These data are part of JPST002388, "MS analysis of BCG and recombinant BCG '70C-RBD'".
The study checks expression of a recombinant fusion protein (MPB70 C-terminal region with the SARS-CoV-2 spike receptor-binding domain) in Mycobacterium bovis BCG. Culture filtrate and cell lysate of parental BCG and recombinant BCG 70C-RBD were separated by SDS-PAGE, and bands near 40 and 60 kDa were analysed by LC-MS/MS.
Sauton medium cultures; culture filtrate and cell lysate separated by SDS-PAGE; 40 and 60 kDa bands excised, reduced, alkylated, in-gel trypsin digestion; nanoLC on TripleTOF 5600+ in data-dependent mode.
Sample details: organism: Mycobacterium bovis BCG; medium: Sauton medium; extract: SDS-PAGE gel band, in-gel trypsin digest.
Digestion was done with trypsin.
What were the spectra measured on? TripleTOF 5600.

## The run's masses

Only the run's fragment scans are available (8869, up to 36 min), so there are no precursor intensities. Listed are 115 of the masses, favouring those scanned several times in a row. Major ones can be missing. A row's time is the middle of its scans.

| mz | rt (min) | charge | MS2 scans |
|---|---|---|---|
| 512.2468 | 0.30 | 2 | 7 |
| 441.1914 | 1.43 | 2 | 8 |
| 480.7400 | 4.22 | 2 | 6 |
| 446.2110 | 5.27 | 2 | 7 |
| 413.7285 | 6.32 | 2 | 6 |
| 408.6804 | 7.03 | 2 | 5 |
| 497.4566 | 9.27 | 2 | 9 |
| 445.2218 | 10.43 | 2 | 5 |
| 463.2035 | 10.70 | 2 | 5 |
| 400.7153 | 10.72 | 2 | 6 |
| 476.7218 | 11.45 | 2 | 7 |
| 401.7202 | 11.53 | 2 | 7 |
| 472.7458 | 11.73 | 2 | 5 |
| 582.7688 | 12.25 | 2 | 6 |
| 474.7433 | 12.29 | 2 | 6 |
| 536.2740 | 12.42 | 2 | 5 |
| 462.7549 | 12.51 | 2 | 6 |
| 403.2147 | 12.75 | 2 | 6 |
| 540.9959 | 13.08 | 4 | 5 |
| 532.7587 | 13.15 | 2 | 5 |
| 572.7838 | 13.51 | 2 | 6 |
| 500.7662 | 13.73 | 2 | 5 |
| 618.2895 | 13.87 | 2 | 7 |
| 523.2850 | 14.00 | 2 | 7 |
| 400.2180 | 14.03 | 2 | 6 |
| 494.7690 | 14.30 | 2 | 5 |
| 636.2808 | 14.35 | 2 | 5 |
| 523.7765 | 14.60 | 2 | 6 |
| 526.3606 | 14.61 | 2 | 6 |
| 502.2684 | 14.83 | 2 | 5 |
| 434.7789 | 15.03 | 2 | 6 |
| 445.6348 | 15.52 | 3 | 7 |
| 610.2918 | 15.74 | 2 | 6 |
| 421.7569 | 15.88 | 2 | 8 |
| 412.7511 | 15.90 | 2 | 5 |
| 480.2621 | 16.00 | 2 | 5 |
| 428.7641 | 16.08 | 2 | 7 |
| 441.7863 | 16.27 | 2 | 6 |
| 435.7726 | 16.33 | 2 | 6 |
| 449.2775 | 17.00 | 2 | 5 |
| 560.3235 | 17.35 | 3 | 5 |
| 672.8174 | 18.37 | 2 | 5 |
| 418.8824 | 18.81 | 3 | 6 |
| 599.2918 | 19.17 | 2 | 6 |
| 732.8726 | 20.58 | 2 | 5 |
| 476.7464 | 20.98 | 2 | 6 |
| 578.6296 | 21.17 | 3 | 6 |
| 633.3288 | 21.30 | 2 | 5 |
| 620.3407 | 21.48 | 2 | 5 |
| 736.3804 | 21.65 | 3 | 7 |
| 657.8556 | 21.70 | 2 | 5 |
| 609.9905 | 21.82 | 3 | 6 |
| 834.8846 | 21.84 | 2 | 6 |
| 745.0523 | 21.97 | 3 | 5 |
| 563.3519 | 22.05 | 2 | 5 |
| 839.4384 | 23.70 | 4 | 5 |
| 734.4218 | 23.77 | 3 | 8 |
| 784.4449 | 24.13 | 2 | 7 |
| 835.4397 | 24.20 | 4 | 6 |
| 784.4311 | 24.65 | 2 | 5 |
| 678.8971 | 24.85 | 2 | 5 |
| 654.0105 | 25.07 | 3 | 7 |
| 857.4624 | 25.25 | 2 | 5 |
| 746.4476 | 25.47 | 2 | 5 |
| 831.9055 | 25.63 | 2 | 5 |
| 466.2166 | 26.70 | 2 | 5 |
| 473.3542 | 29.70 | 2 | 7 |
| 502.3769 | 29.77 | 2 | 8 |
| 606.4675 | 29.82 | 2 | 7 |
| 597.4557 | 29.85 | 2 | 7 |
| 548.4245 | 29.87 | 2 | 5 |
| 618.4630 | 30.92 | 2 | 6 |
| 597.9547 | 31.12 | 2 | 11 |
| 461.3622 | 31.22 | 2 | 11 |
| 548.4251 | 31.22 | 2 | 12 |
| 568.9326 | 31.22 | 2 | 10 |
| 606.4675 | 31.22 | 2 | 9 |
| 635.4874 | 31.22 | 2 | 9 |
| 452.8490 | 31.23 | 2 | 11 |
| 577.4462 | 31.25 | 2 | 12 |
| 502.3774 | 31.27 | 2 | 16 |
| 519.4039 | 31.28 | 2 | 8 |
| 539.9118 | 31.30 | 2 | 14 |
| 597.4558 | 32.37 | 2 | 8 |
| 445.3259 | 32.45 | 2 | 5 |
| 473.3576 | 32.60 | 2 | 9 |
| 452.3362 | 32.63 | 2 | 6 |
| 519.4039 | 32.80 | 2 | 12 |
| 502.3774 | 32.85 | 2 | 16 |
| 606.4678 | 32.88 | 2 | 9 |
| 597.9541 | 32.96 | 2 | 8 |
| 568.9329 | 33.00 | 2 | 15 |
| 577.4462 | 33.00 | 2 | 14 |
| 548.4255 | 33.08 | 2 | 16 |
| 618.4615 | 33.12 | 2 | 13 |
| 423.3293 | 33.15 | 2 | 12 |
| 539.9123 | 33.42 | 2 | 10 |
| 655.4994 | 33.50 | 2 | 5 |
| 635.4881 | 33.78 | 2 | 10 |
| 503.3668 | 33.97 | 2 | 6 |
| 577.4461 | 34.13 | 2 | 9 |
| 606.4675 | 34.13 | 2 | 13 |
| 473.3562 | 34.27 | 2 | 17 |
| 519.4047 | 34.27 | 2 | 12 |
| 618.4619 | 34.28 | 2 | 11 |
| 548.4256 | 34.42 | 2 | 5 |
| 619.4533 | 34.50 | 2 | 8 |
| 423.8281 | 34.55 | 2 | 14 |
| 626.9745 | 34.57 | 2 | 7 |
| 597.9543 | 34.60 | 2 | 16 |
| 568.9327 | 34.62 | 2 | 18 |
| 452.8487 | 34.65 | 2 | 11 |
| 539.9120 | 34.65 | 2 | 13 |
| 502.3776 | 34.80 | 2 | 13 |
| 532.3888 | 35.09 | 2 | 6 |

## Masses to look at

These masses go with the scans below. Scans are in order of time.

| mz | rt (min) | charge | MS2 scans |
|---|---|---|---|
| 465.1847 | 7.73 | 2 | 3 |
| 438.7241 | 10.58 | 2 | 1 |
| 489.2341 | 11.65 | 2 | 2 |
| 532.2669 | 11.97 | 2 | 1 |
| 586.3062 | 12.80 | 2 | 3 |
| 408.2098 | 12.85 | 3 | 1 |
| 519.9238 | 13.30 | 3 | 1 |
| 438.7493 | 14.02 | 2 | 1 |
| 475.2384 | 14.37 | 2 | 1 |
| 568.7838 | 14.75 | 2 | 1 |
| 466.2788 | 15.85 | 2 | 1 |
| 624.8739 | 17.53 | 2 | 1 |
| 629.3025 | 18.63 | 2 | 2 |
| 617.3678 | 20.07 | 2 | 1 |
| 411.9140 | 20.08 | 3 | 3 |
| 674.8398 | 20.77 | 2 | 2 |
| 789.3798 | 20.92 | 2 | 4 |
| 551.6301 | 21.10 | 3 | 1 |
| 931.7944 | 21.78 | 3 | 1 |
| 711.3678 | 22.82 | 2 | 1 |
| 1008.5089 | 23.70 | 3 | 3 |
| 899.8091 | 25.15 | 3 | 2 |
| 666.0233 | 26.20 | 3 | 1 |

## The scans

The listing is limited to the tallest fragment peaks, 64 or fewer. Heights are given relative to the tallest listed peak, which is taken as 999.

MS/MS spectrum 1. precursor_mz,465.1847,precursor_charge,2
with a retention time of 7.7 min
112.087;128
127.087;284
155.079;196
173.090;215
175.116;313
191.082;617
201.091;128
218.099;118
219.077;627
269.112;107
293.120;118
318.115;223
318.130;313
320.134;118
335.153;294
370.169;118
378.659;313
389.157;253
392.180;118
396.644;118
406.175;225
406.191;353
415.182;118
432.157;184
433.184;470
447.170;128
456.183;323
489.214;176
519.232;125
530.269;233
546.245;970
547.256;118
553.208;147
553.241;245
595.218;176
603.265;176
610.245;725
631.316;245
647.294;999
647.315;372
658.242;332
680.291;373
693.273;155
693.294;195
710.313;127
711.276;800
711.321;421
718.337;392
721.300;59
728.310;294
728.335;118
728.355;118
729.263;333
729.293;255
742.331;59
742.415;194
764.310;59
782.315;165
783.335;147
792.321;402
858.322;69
Peptide candidates: {"M[Oxidation]ATGM[Oxidation]AC[Carbamidomethyl]R": "confident, 99%"}
Fragment matches:
y1: 175.116
y2: 335.153
y3: 406.191
y4: 553.208
y5: 610.245
y6: 711.276
y7: 782.315
b2: 219.077
b6: 595.218
y3-NH3: 389.157
y5-CH4SO: 546.245
y6-CH4SO: 647.294
y6-H2O: 693.273
y7-H2O: 764.310
b2-CH4SO: 155.079
a2: 191.082
precursor-CH4SO^2: 433.184
precursor-H2O^2: 456.183
imm. R-NH3: 112.087

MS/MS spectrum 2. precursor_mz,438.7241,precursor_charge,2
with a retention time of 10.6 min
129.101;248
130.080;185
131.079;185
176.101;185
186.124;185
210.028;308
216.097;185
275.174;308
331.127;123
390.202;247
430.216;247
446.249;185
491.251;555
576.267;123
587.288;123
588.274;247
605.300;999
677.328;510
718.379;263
Peptide candidates: {"TGINTDAGK": "confident, 99%"}
Fragment matches:
y3: 275.174
y4: 390.202
y5: 491.251
y6: 605.300
y7: 718.379
y2-H2O: 186.124
y6-H2O: 587.288
y6-NH3: 588.274
precursor-NH3^2: 430.216
NTD internal: 331.127

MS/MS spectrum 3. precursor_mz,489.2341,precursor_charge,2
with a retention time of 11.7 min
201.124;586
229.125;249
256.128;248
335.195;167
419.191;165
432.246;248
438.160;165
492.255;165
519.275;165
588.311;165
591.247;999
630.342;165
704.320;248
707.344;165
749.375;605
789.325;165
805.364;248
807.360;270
Peptide candidates: {"ATTIGDEDR": "probable, 90%"}
Fragment matches:
y3: 419.191
y5: 591.247
y6: 704.320
y7: 805.364
b3-H2O: 256.128

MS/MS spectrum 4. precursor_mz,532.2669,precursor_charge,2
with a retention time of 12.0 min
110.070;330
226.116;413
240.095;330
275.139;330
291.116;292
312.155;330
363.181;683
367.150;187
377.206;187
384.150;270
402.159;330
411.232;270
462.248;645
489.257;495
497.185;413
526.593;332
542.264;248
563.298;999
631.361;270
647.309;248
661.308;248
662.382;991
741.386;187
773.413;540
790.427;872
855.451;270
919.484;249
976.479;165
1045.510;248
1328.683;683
Peptide candidates: {"SGEQVTVTDK": "confident, 99%"}
Fragment matches:
y3: 363.181
y4: 462.248
y5: 563.298
y6: 662.382
y7: 790.427
y8: 919.484
y9: 976.479
b4: 402.159
y7-NH3: 773.413
b4-H2O: 384.150

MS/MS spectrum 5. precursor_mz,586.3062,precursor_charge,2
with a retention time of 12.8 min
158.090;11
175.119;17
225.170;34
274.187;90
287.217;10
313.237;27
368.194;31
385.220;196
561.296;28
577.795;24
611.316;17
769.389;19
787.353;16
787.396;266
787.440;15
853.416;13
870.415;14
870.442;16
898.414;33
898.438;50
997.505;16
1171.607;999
Peptide candidates: {"RIDPETGEVR": "confident, 99%"}
Fragment matches:
y1: 175.119
y2: 274.187
y5: 561.296
y7: 787.396
b3: 385.220
b5: 611.316
b7: 769.389
b8: 898.438
b9: 997.505
y1-NH3: 158.090
b3-NH3: 368.194
precursor-NH3^2: 577.795
precursor: 1171.607

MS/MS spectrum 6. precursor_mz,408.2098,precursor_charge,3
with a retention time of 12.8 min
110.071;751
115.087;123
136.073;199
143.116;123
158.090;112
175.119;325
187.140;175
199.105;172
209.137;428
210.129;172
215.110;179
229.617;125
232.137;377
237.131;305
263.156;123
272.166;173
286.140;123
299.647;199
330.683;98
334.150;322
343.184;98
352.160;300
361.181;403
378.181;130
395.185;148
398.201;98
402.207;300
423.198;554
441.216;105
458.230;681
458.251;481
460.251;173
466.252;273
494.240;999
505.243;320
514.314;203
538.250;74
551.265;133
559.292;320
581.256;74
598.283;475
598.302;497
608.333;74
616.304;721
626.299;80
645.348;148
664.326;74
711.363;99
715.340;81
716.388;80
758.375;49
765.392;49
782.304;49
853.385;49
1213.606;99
Peptide candidates: {"HVDAAIGTPEGR": "confident, 99%"}
Fragment matches:
y1: 175.119
y2: 232.137
y3: 361.181
y4: 458.230
y4^2: 229.617
y5: 559.292
y6: 616.304
b2: 237.131
b3: 352.160
b4: 423.198
b5: 494.240
b8: 765.392
y1-NH3: 158.090
y2-NH3: 215.110
y4-NH3: 441.216
y6-H2O: 598.302
y6-H2O^2: 299.647
b3-H2O: 334.150
a2: 209.137
precursor-H2O^3: 402.207
VDA internal: 286.140
imm. H: 110.071

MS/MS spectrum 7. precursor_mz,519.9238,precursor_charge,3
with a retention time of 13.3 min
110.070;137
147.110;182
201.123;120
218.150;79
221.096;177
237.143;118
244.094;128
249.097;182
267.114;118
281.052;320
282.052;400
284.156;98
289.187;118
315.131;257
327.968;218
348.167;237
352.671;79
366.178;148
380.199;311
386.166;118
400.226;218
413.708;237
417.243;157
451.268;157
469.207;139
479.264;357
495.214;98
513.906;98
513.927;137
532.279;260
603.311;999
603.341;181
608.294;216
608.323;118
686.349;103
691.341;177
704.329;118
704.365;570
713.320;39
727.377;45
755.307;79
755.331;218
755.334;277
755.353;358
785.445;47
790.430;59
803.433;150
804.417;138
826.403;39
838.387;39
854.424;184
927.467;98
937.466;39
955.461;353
Peptide candidates: {"LEHVEM[Oxidation]VTADQAAK": "confident, 99%"}
Fragment matches:
y1: 147.110
y2: 218.150
y3: 289.187
y4: 417.243
y5: 532.279
y6: 603.311
y7: 704.365
y8: 803.433
b3: 380.199
b4: 479.264
b5: 608.294
b6: 755.334
b7: 854.424
b8: 955.461
y2-NH3: 201.123
y4-NH3: 400.226
y7-H2O: 686.349
b6-CH4SO: 691.341
a4: 451.268
a8: 927.467
precursor-H2O^3: 513.927
DQ internal: 244.094
ADQ internal: 315.131
EHV-H2O internal: 348.167
EHV internal: 366.178
ADQA internal: 386.166
imm. H: 110.070

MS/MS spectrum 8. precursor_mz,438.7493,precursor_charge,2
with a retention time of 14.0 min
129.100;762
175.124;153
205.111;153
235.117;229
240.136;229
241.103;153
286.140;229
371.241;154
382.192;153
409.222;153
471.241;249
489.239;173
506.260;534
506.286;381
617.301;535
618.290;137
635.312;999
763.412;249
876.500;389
Peptide candidates: {"IKEPFSR": "probable, 95%"}
Fragment matches:
y3: 409.222
y5: 635.312
y6: 763.412
y4-NH3: 489.239
y5-H2O: 617.301
y5-NH3: 618.290

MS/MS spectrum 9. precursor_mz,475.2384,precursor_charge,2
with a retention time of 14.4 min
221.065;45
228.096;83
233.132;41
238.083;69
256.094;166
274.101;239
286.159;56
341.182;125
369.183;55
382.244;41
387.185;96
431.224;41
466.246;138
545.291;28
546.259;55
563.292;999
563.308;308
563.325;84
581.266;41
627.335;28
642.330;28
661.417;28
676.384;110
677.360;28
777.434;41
Peptide candidates: {"DGTIPYQR": "confident, 99%"}
Fragment matches:
y3: 466.246
y4: 563.292
y5: 676.384
y6: 777.434
b3: 274.101
b4: 387.185
y4-NH3: 546.259
b3-H2O: 256.094
b4-H2O: 369.183

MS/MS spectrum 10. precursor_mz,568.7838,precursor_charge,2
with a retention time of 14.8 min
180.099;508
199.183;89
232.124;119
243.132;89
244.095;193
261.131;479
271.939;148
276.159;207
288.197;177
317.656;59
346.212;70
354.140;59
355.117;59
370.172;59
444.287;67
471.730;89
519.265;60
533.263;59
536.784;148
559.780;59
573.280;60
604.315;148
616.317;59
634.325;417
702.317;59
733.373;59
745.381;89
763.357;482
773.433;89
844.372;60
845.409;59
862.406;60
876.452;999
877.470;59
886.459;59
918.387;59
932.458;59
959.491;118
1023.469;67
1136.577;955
Peptide candidates: {"LM[Oxidation]LETQETR": "confident, 99%"}
Fragment matches:
y4: 533.263
y5: 634.325
y5^2: 317.656
y6: 763.357
y7: 876.452
y8: 1023.469
b2: 261.131
b7-NH3: 844.372
a3: 346.212
precursor-CH4SO^2: 536.784
precursor-H2O^2: 559.780
LE internal: 243.132

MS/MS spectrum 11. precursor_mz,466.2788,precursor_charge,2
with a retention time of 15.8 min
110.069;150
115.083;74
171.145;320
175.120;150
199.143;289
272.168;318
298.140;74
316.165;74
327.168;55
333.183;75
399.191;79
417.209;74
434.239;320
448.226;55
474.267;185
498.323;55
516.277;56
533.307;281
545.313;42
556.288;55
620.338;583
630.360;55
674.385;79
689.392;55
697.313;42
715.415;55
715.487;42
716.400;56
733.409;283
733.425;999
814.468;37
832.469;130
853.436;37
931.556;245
Peptide candidates: {"VVLSVTGTR": "probable, 90%"}
Fragment matches:
y1: 175.120
y3: 333.183
y4: 434.239
y5: 533.307
y6: 620.338
y7: 733.425
b2: 199.143
b5: 498.323
y3-NH3: 316.165
y4-NH3: 417.209
y5-NH3: 516.277
y7-H2O: 715.415
y7-NH3: 716.400
y8-H2O: 814.468
precursor: 931.556

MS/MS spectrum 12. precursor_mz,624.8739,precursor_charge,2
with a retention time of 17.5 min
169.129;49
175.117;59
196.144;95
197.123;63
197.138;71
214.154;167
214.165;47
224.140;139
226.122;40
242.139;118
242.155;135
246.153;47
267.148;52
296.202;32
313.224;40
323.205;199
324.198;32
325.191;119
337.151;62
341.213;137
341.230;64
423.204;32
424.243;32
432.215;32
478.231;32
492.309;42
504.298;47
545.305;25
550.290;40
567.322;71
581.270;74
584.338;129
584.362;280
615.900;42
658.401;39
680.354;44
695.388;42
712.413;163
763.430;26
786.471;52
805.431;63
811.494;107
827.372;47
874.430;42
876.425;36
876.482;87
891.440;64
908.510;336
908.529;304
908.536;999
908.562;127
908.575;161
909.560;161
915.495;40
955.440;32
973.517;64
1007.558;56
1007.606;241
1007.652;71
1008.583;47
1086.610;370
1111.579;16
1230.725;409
Peptide candidates: {"QIVPVQPQLAR": "confident, 99%"}
Fragment matches:
y1: 175.117
y2: 246.153
y5: 584.362
y6: 712.413
y7: 811.494
y8: 908.529
y9: 1007.606
y9^2: 504.298
b3: 341.213
y3-H2O: 341.230
y5-NH3: 567.322
y6-NH3: 695.388
b2-H2O: 224.140
b3-H2O: 323.205
b3-NH3: 324.198
a2: 214.154
a3: 313.224

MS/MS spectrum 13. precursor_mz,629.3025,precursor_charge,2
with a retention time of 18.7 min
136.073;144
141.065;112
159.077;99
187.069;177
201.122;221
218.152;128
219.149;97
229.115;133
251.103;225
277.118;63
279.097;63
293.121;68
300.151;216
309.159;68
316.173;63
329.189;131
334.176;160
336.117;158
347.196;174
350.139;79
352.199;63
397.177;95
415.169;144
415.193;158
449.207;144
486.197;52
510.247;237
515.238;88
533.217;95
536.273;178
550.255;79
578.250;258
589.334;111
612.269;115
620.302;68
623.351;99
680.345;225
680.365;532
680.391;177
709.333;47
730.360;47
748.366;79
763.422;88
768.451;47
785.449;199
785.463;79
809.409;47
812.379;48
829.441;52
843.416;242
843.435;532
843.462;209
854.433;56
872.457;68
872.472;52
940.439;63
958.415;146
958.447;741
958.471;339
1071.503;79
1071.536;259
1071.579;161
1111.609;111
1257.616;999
Peptide candidates: {"ADIDYGLYEAK": "confident, 99%"}
Fragment matches:
y2: 218.152
y3: 347.196
y4: 510.247
y5: 623.351
y6: 680.365
y7: 843.416
y8: 958.447
y9: 1071.536
y9^2: 536.273
b2: 187.069
b3: 300.151
b5: 578.250
b7: 748.366
y2-NH3: 201.122
y8-H2O: 940.439
b4-H2O: 397.177
a2: 159.077
a5: 550.255
precursor-H2O^2: 620.302
YGL internal: 334.176
DYG internal: 336.117
IDYG internal: 449.207
imm. Y: 136.073

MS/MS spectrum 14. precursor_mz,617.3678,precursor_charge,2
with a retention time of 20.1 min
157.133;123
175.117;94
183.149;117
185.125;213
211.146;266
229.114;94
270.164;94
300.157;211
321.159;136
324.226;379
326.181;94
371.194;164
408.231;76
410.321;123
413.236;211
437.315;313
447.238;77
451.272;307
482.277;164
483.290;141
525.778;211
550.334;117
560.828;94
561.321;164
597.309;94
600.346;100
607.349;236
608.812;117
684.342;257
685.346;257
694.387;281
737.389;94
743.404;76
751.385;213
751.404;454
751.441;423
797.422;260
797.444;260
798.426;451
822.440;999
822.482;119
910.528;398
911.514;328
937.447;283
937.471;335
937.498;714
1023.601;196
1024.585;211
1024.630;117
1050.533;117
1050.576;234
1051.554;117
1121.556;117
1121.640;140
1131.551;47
Peptide candidates: {"LPLILSDGHLR": "confident, 99%"}
Fragment matches:
y1: 175.117
y4: 482.277
y5: 597.309
y6: 684.342
y7: 797.422
y8: 910.528
y9: 1023.601
y10^2: 560.828
b2: 211.146
b3: 324.226
b4: 437.315
y3-NH3: 408.231
y8-NH3^2: 447.238
a2: 183.149

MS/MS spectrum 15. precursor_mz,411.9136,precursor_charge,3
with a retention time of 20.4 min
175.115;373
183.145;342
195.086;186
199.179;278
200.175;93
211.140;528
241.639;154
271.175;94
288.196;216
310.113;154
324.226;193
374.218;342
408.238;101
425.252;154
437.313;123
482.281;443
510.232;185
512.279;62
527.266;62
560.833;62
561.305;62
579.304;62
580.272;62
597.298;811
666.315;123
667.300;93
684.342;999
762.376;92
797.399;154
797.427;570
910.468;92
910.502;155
The same neutral mass as scan 14, at another charge and at about the same time. The peaks in common include that scan's b3, b4, y4, y6, y7 and y10^2.
Peptide candidates: {"LPLILSDGHLR": "confident, 99%"}
Fragment matches:
y4: 482.281
y6: 684.342
y7: 797.427
y8: 910.502
y10^2: 560.833
y10^3: 374.218
b3: 324.226
b4: 437.313
y2-NH3: 271.175
y3-NH3: 408.238
y5-H2O: 579.304
y5-NH3: 580.272
DGH internal: 310.113

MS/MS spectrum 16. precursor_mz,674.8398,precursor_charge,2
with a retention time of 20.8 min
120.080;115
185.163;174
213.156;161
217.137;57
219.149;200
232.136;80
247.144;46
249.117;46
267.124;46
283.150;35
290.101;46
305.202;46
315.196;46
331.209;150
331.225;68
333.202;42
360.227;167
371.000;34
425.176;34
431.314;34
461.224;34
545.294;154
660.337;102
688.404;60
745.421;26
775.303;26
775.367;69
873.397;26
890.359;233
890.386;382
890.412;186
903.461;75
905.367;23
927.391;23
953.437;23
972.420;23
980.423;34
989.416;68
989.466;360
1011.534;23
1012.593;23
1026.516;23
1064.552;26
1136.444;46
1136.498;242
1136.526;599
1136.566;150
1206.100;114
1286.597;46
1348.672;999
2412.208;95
Peptide candidates: {"LVFVDDDVDVGR": "confident, 99%"}
Fragment matches:
y2: 232.136
y3: 331.209
y5: 545.294
y6: 660.337
y7: 775.367
y8: 890.386
y9: 989.466
y10: 1136.526
b2: 213.156
b3: 360.227
b8: 903.461
y9-NH3: 972.420
a2: 185.163
precursor: 1348.672
VF-CO internal: 219.149
VF internal: 247.144
imm. F: 120.080

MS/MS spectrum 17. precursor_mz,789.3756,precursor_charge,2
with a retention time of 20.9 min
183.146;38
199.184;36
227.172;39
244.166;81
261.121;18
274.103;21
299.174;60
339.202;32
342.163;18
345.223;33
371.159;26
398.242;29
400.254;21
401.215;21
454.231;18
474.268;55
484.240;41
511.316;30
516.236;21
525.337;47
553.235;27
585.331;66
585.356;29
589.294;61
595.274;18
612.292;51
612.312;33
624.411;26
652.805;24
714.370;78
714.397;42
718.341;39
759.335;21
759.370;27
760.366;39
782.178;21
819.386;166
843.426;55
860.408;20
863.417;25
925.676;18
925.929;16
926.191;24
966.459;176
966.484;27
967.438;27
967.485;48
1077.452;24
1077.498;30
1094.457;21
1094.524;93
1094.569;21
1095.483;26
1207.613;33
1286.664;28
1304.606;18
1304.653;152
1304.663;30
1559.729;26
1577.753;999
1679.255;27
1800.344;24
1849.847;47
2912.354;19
Peptide candidates: {"TGDPLQFTEDEGIR": "confident, 99%"}
Fragment matches:
y3: 345.223
y4: 474.268
y5: 589.294
y6: 718.341
y7: 819.386
y8: 966.459
y9: 1094.524
y10: 1207.613
y11: 1304.653
b3: 274.103
b4: 371.159
b5: 484.240
b6: 612.292
b7: 759.370
b8: 860.408
y9-NH3: 1077.498
b6-NH3: 595.274
precursor: 1577.753
PLQ internal: 339.202
DPLQ internal: 454.231

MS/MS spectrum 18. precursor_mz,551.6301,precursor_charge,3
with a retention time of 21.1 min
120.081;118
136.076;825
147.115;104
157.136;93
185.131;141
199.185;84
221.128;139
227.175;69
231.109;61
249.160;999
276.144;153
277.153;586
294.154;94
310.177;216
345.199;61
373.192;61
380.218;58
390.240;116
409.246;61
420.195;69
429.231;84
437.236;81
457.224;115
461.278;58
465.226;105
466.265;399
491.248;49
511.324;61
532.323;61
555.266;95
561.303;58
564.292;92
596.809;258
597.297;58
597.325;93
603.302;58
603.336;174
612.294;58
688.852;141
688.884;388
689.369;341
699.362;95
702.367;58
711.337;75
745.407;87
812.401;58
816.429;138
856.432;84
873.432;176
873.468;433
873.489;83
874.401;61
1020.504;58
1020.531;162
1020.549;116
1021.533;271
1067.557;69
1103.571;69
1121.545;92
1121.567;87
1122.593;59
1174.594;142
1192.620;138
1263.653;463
Peptide candidates: {"YLLAATFGNVHGVYK": "confident, 99%"}
Fragment matches:
y1: 147.115
y2: 310.177
y3: 409.246
y4: 466.265
y5: 603.336
y7: 816.429
y8: 873.468
y8^2: 437.236
y9: 1020.531
y10: 1121.567
y11: 1192.620
y11^2: 596.809
y12: 1263.653
y14^2: 745.407
b2: 277.153
b3: 390.240
b4: 461.278
b5: 532.323
y8-NH3: 856.432
y10-H2O: 1103.571
y11-H2O: 1174.594
a2: 249.160
LA-CO internal: 157.136
LA internal: 185.131
LL internal: 227.175
HGVY internal: 457.224
imm. F: 120.081
imm. Y: 136.076

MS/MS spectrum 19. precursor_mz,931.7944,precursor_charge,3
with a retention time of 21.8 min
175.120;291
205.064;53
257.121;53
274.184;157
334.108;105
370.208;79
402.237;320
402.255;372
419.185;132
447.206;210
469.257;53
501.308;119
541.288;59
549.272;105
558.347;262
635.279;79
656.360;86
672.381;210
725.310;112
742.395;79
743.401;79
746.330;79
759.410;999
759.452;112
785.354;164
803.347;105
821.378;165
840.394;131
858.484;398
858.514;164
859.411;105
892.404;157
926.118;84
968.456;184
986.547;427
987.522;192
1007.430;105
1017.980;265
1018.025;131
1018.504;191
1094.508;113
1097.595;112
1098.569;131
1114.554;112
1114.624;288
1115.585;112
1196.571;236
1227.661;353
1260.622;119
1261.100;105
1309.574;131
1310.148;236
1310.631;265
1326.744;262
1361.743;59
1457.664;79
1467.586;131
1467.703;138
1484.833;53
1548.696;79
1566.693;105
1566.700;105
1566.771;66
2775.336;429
Peptide candidates: {"GM[Oxidation]EITSSVADSSQSAVLQQVSNGVQVR": "confident, 99%"}
Fragment matches:
y1: 175.120
y2: 274.184
y4: 501.308
y5: 558.347
y6: 672.381
y7: 759.410
y8: 858.484
y9: 986.547
y11: 1227.661
y12: 1326.744
y14: 1484.833
b2: 205.064
b3: 334.108
b6: 635.279
b8: 821.378
b9: 892.404
b10: 1007.430
b13: 1309.574
b16: 1566.693
y7-NH3: 742.395
y22-H2O^2: 1114.554
b8-H2O: 803.347
b16-H2O: 1548.696
precursor-NH3^3: 926.118
LQQ internal: 370.208

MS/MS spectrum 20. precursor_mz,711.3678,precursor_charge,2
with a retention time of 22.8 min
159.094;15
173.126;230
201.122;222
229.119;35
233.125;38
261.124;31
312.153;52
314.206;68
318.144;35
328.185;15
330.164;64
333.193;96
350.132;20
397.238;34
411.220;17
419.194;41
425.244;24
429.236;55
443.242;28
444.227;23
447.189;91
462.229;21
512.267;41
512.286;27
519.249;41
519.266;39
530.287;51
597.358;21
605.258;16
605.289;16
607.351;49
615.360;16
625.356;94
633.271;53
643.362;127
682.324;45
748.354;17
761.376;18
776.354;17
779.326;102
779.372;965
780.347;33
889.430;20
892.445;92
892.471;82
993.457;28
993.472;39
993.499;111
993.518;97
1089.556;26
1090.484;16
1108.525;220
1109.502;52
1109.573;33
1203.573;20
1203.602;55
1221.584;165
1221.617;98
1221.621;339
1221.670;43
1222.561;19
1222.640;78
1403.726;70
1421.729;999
Peptide candidates: {"TVLDTLPYGEWK": "confident, 99%"}
Fragment matches:
y2: 333.193
y3: 462.229
y4: 519.249
y5: 682.324
y6: 779.372
y7: 892.445
y8: 993.499
y9: 1108.525
y10: 1221.617
b2: 201.122
b3: 314.206
b4: 429.236
b5: 530.287
b6: 643.362
b10: 1089.556
y3-H2O: 444.227
y6-H2O: 761.376
y10-H2O: 1203.602
b4-H2O: 411.220
b5-H2O: 512.267
b6-H2O: 625.356
a2: 173.126
precursor: 1421.729
LD internal: 229.119
PY-CO internal: 233.125
PY internal: 261.124
LDT-H2O internal: 312.153
PYG internal: 318.144
VLD internal: 328.185
LDT internal: 330.164
YGE internal: 350.132
PYGE internal: 447.189
imm. W: 159.094

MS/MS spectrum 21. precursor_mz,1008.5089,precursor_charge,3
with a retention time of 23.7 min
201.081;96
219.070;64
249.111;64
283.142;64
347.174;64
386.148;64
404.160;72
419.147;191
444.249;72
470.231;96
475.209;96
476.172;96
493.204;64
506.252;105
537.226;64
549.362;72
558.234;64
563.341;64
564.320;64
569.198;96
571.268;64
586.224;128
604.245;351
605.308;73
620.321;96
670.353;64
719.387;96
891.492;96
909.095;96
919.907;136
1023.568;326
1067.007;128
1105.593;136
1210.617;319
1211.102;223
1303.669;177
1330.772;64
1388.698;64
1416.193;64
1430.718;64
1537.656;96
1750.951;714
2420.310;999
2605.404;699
Peptide candidates: {"AEW[Dioxidation]GQPNYPVVPGHEIAGVVTAVGSEVTK": "unlikely, 35%", "something unlisted": "likely, 65%"}
Fragment matches:
y6: 620.321
y7: 719.387
y9: 891.492
y14: 1330.772
y18: 1750.951
y21^2: 1023.568
y24: 2420.310
y26: 2605.404
b4: 476.172
b5: 604.245
b20^2: 1067.007
b27^2: 1388.698
b5-H2O: 586.224
b28-NH3^2: 1430.718
GQP internal: 283.142
W[Dioxidation]GQ internal: 404.160
PGHEIA internal: 605.308

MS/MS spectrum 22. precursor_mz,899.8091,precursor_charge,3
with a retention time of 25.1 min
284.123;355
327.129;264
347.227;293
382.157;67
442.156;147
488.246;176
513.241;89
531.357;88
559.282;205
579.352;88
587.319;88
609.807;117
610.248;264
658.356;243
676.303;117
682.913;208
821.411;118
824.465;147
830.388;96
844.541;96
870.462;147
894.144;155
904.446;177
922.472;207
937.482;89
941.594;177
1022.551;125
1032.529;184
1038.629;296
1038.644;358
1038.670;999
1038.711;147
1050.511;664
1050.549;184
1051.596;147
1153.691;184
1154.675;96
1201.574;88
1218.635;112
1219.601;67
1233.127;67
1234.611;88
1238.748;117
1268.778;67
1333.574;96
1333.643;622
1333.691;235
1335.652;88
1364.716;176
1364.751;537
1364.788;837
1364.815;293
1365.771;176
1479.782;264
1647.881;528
Peptide candidates: {"APYGGIVYTQPADPNDPPTIVAILSK": "confident, 98%"}
Fragment matches:
y3: 347.227
y5: 531.357
y8: 844.541
y9: 941.594
y10: 1038.644
y11: 1153.691
y13: 1364.788
y14: 1479.782
y16: 1647.881
y16^2: 824.465
b6: 559.282
b7: 658.356
b8: 821.411
b9: 922.472
b10: 1050.511
b12: 1218.635
b13: 1333.643
b9-H2O: 904.446
b10-H2O: 1032.529
b12-NH3: 1201.574
precursor-NH3^3: 894.144
PAD internal: 284.123
DPN internal: 327.129
DPND internal: 442.156
PYGGI internal: 488.246
PYGGIV internal: 587.319

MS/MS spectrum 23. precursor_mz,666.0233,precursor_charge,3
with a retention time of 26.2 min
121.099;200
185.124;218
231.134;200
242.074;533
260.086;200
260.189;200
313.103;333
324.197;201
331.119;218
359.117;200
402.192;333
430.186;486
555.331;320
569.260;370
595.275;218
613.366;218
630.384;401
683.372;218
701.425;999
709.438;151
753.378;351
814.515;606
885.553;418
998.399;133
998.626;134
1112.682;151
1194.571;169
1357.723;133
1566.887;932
Peptide candidates: {"DGSAVPIDENLAIAQELLK": "confident, 99%"}
Fragment matches:
y5: 630.384
y6: 701.425
y7: 814.515
y8: 885.553
y9: 998.626
y10: 1112.682
y14: 1566.887
b3: 260.086
b4: 331.119
b5: 430.186
y5-NH3: 613.366
b3-H2O: 242.074
PIDEN internal: 569.260

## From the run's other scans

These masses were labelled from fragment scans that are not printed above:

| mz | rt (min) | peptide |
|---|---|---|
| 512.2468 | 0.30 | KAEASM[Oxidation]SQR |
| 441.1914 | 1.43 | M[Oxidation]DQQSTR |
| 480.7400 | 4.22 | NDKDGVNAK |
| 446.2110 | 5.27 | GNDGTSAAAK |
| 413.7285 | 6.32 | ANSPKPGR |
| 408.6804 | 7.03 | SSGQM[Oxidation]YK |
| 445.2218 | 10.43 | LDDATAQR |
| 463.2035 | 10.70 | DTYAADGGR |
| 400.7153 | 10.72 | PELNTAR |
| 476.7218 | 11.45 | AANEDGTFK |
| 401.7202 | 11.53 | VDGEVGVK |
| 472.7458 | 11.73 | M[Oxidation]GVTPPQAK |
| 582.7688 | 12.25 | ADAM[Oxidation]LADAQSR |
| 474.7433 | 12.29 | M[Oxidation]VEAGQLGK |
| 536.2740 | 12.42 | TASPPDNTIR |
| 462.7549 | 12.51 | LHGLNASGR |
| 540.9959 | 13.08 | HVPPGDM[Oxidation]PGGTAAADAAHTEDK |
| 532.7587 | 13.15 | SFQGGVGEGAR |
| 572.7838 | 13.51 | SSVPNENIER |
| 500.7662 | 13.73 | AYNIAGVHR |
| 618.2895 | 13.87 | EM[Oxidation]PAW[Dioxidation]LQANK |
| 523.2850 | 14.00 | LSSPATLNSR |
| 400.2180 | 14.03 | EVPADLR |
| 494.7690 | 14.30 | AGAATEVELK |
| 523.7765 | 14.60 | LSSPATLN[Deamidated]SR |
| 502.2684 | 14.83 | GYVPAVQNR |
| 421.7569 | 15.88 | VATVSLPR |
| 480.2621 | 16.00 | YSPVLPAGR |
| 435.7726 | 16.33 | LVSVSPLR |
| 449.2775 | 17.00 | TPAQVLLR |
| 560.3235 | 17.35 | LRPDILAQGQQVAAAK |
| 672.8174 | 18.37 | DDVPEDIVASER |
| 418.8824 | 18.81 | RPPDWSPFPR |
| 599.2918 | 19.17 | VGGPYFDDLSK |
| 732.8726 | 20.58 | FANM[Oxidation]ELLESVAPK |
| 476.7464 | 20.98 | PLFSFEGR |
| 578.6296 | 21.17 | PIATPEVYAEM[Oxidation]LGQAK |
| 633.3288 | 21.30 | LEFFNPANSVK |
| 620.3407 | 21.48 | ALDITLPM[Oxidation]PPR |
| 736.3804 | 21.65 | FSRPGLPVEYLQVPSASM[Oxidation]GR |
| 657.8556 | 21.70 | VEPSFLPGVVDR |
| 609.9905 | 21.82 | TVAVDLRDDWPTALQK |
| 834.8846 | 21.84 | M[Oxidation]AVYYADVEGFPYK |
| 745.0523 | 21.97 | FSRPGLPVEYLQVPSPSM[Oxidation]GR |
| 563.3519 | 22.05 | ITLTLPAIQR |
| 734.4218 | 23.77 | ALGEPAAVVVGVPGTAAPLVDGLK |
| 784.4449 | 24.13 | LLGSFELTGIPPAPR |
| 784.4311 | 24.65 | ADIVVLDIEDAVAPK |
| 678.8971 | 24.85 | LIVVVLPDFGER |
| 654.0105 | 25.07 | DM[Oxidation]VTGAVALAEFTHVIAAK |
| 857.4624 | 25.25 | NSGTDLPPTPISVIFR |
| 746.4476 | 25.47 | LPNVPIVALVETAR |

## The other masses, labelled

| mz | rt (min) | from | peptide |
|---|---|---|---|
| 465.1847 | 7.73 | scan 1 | M[Oxidation]ATGM[Oxidation]AC[Carbamidomethyl]R |
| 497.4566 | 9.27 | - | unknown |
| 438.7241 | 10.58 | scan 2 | TGINTDAGK |
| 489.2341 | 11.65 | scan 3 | ATTIGDEDR |
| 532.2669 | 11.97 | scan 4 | SGEQVTVTDK |
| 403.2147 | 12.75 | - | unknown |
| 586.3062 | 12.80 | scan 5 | RIDPETGEVR |
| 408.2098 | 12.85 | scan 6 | HVDAAIGTPEGR |
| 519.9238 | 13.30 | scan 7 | LEHVEM[Oxidation]VTADQAAK |
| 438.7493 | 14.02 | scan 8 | IKEPFSR |
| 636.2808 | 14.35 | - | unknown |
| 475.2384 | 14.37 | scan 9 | DGTIPYQR |
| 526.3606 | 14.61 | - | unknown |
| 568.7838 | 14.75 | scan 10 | LM[Oxidation]LETQETR |
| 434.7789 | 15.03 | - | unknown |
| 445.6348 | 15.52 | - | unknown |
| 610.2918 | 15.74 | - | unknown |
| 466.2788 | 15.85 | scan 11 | VVLSVTGTR |
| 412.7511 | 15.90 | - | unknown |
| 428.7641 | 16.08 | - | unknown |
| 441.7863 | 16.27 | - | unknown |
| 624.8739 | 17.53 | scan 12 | QIVPVQPQLAR |
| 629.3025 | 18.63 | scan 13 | ADIDYGLYEAK |
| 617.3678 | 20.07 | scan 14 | LPLILSDGHLR |
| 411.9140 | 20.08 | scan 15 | LPLILSDGHLR |
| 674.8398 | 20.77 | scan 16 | LVFVDDDVDVGR |
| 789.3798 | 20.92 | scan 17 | TGDPLQFTEDEGIR |
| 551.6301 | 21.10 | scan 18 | YLLAATFGNVHGVYK |
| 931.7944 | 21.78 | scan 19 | GM[Oxidation]EITSSVADSSQSAVLQQVSNGVQVR |
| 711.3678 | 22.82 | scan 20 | TVLDTLPYGEWK |
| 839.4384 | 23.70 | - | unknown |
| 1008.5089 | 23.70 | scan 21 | AEW[Dioxidation]GQPNYPVVPGHEIAGVVTAVGSEVTK (only a guess) |
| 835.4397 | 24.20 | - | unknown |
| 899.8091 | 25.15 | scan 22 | APYGGIVYTQPADPNDPPTIVAILSK |
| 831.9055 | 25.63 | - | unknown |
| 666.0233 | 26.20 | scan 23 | DGSAVPIDENLAIAQELLK |
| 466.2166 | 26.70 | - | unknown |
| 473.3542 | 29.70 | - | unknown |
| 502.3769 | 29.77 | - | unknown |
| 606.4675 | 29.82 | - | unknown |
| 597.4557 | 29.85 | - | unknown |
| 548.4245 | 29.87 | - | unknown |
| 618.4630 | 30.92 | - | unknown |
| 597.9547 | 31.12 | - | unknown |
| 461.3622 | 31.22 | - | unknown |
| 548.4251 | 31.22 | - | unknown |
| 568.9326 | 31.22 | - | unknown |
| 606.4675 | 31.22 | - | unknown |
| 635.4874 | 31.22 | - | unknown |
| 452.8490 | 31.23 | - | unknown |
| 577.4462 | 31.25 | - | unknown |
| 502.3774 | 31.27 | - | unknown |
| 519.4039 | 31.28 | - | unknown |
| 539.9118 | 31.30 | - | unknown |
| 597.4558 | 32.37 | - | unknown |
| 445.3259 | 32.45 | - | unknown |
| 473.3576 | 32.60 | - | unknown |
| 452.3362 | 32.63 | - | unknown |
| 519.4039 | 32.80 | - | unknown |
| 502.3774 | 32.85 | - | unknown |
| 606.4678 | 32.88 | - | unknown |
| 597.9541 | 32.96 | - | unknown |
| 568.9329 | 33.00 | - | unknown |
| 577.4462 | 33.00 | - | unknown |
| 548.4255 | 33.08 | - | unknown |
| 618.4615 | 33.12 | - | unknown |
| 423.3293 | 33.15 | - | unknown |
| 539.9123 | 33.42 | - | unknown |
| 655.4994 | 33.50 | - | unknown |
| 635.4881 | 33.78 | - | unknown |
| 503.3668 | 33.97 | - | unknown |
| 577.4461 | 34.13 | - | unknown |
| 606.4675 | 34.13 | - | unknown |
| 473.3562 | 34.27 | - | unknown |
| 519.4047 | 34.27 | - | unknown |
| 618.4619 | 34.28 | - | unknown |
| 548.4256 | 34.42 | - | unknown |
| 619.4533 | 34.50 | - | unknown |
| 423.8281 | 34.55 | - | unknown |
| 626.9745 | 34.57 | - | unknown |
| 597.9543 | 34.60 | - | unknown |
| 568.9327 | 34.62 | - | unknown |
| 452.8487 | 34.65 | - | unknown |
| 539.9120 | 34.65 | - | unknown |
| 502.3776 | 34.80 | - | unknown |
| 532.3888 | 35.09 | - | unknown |